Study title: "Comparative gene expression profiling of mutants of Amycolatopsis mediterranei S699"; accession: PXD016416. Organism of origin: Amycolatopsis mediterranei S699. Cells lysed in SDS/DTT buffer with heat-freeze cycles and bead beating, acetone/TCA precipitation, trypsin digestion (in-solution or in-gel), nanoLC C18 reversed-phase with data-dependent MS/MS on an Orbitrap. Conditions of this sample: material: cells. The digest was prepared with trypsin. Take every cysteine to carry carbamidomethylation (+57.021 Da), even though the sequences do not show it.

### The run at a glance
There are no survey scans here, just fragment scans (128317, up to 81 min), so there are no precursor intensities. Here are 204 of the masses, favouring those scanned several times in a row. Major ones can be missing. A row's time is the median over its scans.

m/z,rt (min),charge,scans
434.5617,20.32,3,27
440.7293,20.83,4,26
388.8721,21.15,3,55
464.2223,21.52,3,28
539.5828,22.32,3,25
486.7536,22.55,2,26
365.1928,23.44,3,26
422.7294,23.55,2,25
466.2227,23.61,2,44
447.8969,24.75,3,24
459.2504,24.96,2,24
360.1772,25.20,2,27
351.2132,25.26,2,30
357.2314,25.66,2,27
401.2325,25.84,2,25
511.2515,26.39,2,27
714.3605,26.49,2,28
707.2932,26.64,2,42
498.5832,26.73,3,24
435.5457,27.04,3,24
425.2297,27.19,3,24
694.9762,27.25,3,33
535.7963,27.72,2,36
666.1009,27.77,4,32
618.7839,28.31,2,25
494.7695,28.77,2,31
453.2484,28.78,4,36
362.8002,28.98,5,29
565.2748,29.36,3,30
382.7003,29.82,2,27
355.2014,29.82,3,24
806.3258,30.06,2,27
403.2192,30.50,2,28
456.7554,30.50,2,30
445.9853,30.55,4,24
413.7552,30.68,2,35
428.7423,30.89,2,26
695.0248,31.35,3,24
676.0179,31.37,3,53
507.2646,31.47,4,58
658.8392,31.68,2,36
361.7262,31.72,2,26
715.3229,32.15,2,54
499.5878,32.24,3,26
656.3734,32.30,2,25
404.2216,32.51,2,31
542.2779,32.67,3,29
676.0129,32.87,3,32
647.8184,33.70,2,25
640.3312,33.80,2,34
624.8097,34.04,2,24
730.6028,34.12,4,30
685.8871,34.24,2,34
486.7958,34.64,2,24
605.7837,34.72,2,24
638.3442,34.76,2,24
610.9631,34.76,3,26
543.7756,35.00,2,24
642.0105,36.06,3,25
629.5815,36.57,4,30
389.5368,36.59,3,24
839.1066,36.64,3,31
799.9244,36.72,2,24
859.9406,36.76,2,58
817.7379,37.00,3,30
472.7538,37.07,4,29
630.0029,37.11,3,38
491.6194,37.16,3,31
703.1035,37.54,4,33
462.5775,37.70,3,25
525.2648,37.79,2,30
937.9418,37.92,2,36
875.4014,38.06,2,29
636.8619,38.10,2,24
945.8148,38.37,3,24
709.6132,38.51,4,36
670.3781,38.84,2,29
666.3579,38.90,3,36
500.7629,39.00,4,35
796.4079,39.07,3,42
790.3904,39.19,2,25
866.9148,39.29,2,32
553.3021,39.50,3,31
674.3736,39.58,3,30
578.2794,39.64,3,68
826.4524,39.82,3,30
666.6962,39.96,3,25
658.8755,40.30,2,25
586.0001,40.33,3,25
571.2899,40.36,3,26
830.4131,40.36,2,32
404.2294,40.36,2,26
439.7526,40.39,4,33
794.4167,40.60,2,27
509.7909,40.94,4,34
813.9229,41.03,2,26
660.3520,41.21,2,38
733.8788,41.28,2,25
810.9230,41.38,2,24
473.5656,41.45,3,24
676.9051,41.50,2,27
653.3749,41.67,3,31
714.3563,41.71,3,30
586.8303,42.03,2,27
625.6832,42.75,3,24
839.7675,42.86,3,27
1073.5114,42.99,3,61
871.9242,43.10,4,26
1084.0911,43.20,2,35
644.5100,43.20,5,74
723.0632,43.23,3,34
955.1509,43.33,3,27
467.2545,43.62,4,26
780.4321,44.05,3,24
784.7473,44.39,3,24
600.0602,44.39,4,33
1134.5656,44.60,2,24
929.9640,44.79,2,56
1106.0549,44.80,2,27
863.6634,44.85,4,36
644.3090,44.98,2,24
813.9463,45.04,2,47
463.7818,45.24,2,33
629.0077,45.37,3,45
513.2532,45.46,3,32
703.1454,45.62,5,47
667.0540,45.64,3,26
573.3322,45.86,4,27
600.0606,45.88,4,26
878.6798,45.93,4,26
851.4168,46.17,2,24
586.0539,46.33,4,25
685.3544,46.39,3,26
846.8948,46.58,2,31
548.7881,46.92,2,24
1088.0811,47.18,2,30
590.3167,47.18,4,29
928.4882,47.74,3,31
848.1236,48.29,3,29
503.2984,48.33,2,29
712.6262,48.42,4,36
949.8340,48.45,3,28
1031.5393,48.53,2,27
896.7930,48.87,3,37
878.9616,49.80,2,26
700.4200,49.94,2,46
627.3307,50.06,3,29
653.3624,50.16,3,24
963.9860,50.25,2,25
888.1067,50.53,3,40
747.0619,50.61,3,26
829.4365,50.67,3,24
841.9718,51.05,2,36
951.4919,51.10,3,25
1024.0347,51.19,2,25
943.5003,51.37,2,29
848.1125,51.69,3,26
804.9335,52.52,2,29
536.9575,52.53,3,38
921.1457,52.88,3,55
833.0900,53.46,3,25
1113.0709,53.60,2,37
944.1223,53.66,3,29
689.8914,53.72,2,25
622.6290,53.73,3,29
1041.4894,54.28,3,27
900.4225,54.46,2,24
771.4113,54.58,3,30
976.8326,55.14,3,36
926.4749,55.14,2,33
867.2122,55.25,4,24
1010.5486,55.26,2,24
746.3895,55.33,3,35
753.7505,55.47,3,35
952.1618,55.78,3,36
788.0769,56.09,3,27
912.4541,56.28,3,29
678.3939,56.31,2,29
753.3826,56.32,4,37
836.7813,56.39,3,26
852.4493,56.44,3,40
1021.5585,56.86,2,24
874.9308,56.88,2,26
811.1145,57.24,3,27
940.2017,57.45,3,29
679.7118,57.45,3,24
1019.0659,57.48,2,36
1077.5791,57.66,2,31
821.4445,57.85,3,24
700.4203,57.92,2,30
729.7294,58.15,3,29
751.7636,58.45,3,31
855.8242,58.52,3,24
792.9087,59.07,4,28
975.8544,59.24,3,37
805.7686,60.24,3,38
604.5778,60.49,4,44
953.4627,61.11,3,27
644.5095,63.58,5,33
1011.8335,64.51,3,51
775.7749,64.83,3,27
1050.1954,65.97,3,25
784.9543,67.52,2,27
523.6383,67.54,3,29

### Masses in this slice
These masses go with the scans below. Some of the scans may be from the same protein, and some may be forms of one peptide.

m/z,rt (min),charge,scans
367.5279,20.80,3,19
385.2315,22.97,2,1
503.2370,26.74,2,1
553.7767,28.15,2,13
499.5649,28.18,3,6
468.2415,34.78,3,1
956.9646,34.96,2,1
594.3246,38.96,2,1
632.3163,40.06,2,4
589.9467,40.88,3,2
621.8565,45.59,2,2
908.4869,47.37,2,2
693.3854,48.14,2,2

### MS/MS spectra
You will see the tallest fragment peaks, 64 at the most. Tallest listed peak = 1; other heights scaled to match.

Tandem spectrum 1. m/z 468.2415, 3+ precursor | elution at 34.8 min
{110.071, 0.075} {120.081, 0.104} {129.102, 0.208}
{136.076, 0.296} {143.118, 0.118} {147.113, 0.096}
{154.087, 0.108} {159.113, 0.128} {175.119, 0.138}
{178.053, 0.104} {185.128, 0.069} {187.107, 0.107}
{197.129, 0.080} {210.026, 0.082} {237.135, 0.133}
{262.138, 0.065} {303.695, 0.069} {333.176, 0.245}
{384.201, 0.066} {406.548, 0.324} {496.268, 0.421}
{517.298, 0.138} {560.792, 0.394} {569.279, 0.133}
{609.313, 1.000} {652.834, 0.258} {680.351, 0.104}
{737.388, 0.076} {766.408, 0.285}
Assignments: 147.113: y1, 262.138: y2, 333.176: y3, 517.298: y5, 680.351: y6, 737.388: y7, 237.135: b2, 384.201: b3, 569.279: b5, 129.102: y1-H2O, 110.071: Imm-H, 120.081: Imm-F, 136.076: Imm-Y
Best hit: VHFGQPGYAIADK (confidence 99%)

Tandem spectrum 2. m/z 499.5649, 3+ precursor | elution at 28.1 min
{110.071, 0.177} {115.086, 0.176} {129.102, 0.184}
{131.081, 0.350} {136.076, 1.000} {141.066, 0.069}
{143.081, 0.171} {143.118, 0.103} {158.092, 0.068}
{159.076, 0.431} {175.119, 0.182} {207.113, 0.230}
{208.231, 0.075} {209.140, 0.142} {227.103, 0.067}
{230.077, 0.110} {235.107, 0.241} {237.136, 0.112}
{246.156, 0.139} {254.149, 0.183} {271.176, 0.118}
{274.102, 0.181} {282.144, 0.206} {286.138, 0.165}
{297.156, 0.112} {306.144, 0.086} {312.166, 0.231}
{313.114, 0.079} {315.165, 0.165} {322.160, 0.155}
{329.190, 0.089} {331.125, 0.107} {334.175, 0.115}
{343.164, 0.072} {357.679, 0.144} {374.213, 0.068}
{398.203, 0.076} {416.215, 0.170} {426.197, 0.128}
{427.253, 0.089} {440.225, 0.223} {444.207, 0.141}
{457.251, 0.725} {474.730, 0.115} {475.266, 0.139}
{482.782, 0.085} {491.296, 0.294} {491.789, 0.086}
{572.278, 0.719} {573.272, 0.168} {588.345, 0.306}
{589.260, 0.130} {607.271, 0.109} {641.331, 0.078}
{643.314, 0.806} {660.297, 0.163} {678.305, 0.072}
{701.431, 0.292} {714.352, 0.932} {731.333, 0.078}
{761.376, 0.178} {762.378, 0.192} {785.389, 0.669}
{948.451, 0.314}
Assignments: none made
Best hit: unknown

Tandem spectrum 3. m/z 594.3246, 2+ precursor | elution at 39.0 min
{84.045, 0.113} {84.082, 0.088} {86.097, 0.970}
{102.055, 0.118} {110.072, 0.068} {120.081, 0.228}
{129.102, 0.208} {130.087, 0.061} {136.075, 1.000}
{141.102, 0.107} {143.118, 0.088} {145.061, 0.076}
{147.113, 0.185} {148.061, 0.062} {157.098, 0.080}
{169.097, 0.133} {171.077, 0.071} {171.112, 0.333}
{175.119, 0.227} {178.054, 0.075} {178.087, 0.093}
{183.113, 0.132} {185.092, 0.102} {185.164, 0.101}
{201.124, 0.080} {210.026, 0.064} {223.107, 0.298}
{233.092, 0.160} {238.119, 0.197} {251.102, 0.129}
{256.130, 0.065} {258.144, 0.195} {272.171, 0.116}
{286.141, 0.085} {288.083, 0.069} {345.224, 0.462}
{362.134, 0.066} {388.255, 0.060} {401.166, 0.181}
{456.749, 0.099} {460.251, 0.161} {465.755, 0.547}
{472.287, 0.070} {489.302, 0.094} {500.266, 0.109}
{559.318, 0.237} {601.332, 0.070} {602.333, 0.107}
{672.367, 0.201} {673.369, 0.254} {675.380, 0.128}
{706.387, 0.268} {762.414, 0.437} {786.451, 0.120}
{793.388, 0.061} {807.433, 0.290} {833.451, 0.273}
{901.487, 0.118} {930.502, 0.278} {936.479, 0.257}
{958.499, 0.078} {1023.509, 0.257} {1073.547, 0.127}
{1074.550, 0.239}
Assignments: 147.113: y1, 388.255: y4, 489.302: y5, 675.380: y6, 762.414: y7, 833.451: y8, 930.502: y9, 465.755: y9++, 1074.550: y11, 171.112: b2, 258.144: b3, 129.102: y1-H2O, 130.087: y1-NH3, 456.749: y9-H2O++, 500.266: y10-H2O++, 143.118: a2, 238.119: internal SPA-H2O, 256.130: internal SPA, 84.082: Imm-K-NH3, 86.097: Imm-L/I
Best hit: IGSPASWTAAVK (confidence 99%)
Likely also present: YSETFVDGIR, 2+, precursor 593.79. Ions: 175.119: y1, 251.102: b2, 345.224: y3, 460.251: y4, 559.318: y5, 706.387: y6, 807.433: y7, 936.479: y8, 1023.509: y9

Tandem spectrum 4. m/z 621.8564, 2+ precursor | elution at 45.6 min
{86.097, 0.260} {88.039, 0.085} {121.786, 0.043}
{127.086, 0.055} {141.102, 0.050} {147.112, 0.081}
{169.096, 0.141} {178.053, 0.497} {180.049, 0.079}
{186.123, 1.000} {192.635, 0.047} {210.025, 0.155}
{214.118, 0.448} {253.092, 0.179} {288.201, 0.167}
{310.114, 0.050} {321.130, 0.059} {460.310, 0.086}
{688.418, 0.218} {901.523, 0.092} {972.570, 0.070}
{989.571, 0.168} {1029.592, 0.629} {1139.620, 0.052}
Assignments: 147.112: y1, 460.310: y4, 688.418: y6, 972.570: y9, 1029.592: y10, 214.118: b2, 186.123: a2, 86.097: Imm-L/I
Best hit: NVGANVVESIIK (confidence 99%)

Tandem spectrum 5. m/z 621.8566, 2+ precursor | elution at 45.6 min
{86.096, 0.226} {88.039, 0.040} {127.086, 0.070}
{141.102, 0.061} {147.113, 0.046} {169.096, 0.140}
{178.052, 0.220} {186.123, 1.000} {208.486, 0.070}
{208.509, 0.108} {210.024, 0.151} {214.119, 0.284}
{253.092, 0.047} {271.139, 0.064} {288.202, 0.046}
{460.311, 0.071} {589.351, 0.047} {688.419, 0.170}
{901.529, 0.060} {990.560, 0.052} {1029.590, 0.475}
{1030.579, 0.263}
The same precursor as scan 4 and at about the same time. The peaks in common include scan 4's b2, y1, y4, y6 and y10.
Assignments: 147.113: y1, 460.311: y4, 589.351: y5, 688.419: y6, 901.529: y8, 1029.590: y10, 214.119: b2, 271.139: b3, 186.123: a2, 86.096: Imm-L/I
Best hit: NVGANVVESIIK (confidence 99%)

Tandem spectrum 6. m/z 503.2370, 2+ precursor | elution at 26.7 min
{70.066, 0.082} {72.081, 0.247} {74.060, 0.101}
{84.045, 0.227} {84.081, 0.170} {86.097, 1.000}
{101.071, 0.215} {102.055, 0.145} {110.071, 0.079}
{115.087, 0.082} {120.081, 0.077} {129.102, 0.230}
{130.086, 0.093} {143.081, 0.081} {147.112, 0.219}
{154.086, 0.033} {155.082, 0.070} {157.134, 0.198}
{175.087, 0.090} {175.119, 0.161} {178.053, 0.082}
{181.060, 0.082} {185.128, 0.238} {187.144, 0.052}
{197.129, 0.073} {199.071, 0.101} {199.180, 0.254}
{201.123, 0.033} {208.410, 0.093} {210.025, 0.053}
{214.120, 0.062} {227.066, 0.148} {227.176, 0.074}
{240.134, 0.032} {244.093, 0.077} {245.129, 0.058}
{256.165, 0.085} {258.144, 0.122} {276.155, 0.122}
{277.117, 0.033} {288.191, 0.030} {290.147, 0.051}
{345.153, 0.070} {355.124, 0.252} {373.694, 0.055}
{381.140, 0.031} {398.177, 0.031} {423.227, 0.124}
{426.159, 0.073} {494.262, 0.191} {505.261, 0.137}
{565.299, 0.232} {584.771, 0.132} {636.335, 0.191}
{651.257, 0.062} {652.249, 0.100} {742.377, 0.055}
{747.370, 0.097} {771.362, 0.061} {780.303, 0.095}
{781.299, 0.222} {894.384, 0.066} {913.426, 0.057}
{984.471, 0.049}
Assignments: none made
Best hit: none found

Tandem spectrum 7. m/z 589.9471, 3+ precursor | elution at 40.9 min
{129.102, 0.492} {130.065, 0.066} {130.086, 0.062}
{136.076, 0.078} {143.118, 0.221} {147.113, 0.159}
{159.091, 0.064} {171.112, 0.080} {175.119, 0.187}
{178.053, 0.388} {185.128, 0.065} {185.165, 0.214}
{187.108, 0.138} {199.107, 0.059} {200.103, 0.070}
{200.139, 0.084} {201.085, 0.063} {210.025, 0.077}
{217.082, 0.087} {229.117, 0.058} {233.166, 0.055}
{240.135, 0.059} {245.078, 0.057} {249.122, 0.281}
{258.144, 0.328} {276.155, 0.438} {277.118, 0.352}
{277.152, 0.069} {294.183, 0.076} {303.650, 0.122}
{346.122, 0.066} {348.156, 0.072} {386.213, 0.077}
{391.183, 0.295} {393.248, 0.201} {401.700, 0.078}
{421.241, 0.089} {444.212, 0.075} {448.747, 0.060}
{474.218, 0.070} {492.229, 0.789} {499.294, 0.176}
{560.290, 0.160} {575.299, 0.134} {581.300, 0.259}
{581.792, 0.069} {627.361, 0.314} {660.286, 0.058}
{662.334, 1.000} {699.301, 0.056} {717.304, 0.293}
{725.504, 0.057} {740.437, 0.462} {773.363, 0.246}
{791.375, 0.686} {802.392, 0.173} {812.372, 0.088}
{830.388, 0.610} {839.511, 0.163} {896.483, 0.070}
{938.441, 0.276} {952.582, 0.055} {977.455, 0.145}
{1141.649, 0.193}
Assignments: 147.113: y1, 276.155: y2, 391.183: y3, 492.229: y4, 662.334: y6, 791.375: y7, 938.441: y8, 200.139: b2, 444.212: b4, 660.286: b6, 717.304: b7, 830.388: b8, 977.455: b9, 129.102: y1-H2O, 130.086: y1-NH3, 258.144: y2-H2O, 474.218: y4-H2O, 773.363: y7-H2O, 812.372: b8-H2O, 802.392: a8, 143.118: internal GL-CO, 171.112: internal GL, 201.085: internal EA, 217.082: internal ES, 245.078: internal DE, 249.122: internal FE-CO, 277.118: internal FE, 346.122: internal ESE, 348.156: internal FEA
Best hit: AKDESEGLFEAVTDEK (confidence 99%)

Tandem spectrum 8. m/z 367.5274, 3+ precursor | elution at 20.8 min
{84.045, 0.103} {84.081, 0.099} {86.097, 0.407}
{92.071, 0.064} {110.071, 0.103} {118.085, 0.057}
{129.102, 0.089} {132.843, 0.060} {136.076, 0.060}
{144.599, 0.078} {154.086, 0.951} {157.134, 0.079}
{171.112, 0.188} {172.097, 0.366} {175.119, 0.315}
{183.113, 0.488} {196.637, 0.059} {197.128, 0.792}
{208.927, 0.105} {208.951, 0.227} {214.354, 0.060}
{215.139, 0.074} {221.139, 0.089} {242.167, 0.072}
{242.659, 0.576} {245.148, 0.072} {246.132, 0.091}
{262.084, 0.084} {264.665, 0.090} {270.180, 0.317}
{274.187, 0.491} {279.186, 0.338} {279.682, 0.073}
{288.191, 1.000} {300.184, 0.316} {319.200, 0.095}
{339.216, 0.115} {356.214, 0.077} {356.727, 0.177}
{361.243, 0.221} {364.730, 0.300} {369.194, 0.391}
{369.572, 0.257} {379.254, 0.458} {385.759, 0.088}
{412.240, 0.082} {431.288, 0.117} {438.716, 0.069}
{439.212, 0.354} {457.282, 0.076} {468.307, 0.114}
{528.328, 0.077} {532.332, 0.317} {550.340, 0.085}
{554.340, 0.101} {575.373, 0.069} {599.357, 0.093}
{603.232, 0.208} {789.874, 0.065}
Assignments: none made
Best hit: unknown

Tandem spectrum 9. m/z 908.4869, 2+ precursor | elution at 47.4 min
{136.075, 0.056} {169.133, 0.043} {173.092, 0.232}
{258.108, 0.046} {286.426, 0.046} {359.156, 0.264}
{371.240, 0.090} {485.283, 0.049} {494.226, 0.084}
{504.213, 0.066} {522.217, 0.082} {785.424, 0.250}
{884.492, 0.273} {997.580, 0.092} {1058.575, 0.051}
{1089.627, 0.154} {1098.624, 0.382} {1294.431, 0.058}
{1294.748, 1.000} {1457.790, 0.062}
Assignments: 371.240: y3, 485.283: y4, 785.424: y7, 884.492: y8, 997.580: y9, 1098.624: y10, 1294.748: y12, 173.092: b2, 359.156: b4, 522.217: b5, 504.213: b5-H2O, 494.226: a5, 258.108: internal AAD, 136.075: Imm-Y
Best hit: TAADYPVTLVNSVNPVR (confidence 99%)

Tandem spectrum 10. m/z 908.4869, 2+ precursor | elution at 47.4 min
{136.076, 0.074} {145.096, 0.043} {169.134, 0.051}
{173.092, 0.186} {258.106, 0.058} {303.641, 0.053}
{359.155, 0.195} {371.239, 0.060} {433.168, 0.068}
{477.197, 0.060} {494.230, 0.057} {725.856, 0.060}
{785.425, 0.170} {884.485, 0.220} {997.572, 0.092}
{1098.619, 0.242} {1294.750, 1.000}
Same precursor as scan 9 and at about the same time. Recurring here: scan 9's b2, b4, y3, y7, y8, y9, y10 and y12.
Assignments: 371.239: y3, 785.425: y7, 884.485: y8, 997.572: y9, 1098.619: y10, 1294.750: y12, 173.092: b2, 359.155: b4, 145.096: a2, 258.106: internal AAD, 136.076: Imm-Y
Best hit: TAADYPVTLVNSVNPVR (confidence 99%)

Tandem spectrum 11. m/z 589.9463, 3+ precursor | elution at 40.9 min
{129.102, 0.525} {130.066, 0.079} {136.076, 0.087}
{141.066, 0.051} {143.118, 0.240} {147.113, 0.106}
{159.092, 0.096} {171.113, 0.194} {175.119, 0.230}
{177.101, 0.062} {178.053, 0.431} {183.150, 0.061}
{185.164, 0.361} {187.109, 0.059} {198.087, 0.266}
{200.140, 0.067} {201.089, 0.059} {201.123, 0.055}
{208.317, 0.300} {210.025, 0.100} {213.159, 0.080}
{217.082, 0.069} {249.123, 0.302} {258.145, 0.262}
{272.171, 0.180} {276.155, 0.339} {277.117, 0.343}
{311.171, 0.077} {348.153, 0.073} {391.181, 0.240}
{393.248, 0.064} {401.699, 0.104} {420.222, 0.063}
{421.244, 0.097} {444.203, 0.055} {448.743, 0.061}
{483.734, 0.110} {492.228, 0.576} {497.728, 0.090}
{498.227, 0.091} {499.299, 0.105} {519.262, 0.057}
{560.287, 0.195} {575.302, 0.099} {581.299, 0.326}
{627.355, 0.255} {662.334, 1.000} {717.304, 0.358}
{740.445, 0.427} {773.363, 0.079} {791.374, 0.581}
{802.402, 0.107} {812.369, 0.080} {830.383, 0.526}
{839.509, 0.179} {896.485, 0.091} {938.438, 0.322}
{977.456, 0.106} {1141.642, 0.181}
The same precursor as scan 7 and at about the same time. Shared peaks include scan 7's b9, y1, y2, y3, y4, y6, y7 and y8.
Assignments: 147.113: y1, 276.155: y2, 391.181: y3, 492.228: y4, 662.334: y6, 791.374: y7, 938.438: y8, 200.140: b2, 444.203: b4, 717.304: b7, 830.383: b8, 977.456: b9, 129.102: y1-H2O, 258.145: y2-H2O, 130.066: y2-NH3++, 773.363: y7-H2O, 812.369: b8-H2O, 143.118: internal GL-CO, 171.113: internal GL, 201.123: internal VT, 217.082: internal ES, 249.123: internal FE-CO, 277.117: internal FE, 348.153: internal FEA
Best hit: AKDESEGLFEAVTDEK (confidence 99%)

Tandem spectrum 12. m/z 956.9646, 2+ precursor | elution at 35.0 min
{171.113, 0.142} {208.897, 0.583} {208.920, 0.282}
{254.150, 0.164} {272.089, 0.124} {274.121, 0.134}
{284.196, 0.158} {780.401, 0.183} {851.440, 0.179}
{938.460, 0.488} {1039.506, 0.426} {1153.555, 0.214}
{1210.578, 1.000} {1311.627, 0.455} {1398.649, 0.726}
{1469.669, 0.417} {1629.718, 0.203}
Assignments: 780.401: y8, 851.440: y9, 938.460: y10, 1039.506: y11, 1153.555: y12, 1210.578: y13, 1311.627: y14, 1398.649: y15, 1469.669: y16, 1629.718: y17, 171.113: b2, 284.196: b3, 274.121: internal IC
Best hit: AVICASTGNTSASAAAYAAR (confidence 99%)

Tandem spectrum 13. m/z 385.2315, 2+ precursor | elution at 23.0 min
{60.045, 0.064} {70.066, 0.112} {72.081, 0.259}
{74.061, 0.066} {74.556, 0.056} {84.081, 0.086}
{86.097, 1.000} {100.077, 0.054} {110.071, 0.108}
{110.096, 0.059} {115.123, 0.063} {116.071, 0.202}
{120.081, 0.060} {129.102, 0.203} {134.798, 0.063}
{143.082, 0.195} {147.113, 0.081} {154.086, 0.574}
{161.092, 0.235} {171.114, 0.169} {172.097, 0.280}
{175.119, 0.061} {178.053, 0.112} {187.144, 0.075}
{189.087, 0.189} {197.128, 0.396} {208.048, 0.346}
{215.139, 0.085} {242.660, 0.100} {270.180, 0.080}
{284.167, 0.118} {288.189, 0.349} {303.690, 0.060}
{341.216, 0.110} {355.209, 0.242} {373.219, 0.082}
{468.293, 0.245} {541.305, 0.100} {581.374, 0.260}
Assignments: 147.113: y1, 284.167: y2, 355.209: y3, 468.293: y4, 581.374: y5, 189.087: b2, 129.102: y1-H2O, 60.045: a1, 161.092: a2, 74.061: Imm-T, 84.081: Imm-K-NH3, 86.097: Imm-L/I, 110.071: Imm-H
Best hit: STLLAHK (confidence 99%)

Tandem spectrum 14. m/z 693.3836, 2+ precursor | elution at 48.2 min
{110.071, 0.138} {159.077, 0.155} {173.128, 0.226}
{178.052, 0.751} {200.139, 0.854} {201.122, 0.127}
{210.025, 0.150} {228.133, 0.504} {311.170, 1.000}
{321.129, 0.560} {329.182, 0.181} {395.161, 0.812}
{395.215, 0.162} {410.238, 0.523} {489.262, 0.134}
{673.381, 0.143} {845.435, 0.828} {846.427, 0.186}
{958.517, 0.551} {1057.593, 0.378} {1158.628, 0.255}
Assignments: 489.262: y4, 673.381: y6, 845.435: y8, 958.517: y9, 1057.593: y10, 1158.628: y11, 228.133: b2, 329.182: b3, 311.170: b3-H2O, 410.238: b4-H2O, 200.139: a2, 173.128: internal TV-CO, 201.122: internal TV
Best hit: NLTVIGDAIDNIK (confidence 99%)

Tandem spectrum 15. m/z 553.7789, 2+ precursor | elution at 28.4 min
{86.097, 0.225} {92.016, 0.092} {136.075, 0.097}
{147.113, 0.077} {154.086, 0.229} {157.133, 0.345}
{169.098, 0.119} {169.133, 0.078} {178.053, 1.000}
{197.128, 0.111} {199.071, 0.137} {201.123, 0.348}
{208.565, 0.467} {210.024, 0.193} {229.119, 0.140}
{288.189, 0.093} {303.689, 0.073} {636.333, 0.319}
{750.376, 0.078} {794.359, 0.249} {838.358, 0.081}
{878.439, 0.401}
Assignments: 147.113: y1, 636.333: y6, 750.376: y7, 878.439: y9, 229.119: b2, 201.123: a2
Best hit: VEGANPTGSFK (confidence 90%)

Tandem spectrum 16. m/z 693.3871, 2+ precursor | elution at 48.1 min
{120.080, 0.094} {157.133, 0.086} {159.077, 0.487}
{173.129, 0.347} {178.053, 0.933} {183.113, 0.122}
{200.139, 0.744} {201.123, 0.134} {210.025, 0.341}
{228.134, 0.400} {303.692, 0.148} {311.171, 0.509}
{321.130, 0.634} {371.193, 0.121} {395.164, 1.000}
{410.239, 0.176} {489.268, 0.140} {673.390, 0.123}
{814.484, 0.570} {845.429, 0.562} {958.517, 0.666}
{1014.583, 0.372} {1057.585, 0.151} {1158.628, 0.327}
Same precursor as scan 14 and at about the same time. Shared peaks include scan 14's b2, y4, y6, y8, y9, y10 and y11.
Assignments: 489.268: y4, 673.390: y6, 845.429: y8, 958.517: y9, 1057.585: y10, 1158.628: y11, 228.134: b2, 311.171: b3-H2O, 410.239: b4-H2O, 200.139: a2, 173.129: internal TV-CO, 183.113: internal TV-H2O, 201.123: internal TV
Best hit: NLTVIGDAIDNIK (confidence 99%)

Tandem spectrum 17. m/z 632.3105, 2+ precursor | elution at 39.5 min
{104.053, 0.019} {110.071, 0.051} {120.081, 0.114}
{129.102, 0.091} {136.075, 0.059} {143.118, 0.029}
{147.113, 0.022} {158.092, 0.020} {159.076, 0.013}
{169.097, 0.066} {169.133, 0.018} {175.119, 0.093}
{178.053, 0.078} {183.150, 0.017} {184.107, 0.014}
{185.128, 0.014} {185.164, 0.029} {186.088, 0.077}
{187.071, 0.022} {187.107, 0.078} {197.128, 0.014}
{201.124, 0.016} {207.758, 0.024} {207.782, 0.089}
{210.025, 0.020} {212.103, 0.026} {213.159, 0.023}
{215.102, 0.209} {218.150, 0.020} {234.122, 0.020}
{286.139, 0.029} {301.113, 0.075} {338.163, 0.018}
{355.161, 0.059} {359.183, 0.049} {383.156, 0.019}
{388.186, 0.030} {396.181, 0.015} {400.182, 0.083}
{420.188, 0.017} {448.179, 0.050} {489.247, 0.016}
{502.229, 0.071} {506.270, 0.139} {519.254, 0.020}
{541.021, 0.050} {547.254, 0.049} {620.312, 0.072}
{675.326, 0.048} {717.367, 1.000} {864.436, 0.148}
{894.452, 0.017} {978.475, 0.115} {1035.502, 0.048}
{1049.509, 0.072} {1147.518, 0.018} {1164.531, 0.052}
Assignments: 175.119: y1, 506.270: y4, 620.312: y5, 717.367: y6, 359.183: y6++, 864.436: y7, 978.475: y8, 1049.509: y9, 1164.531: y10, 215.102: b2, 286.139: b3, 400.182: b4, 547.254: b5, 158.092: y1-NH3, 489.247: y4-NH3, 1147.518: y10-NH3, 383.156: b4-NH3, 187.107: a2, 519.254: a5, 159.076: internal DA-CO, 184.107: internal PN-CO, 186.088: internal AN, 187.071: internal DA, 212.103: internal PN, 301.113: internal DAN, 448.179: internal DANF, 120.081: Imm-F
Best hit: VDANFPNPSFR (confidence 99%)

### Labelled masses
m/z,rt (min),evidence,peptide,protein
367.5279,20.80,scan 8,unlabelled,-
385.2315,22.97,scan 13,STLLAHK,dnaE
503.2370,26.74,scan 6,unlabelled,-
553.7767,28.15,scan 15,VEGANPTGSFK,Threonine synthase (A0A9R0P581)
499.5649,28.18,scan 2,unlabelled,-
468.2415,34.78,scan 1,VHFGQPGYAIADK,dnaE
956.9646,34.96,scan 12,AVICASTGNTSASAAAYAAR,Threonine synthase (A0A9R0P581)
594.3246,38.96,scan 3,IGSPASWTAAVK,Threonine synthase (A0A9R0P581)
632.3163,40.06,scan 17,VDANFPNPSFR,DUF3152 domain-containing protein (A0A9R0U6I9)
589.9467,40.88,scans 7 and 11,AKDESEGLFEAVTDEK,Threonine synthase (A0A9R0P581)
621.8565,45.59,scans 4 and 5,NVGANVVESIIK,dnaE
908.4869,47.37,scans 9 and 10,TAADYPVTLVNSVNPVR,Threonine synthase (A0A9R0P581)
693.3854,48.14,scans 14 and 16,NLTVIGDAIDNIK,dnaE

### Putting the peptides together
- Scans 1, 4, 5, 13, 14 and 16: 4 peptides of DNA polymerase III subunit alpha (dnaE, A0A9R0NU40). These scans cover residues 471-483, 595-607, 873-884 and 1145-1151 of its 1195 residues.
- Scans 3, 7, 9, 10, 11, 12 and 15: 5 peptides of Threonine synthase (RAM_40035, A0A9R0P581). These scans cover residues 53-63, 81-100, 146-162 and 245-272 of its 353 residues.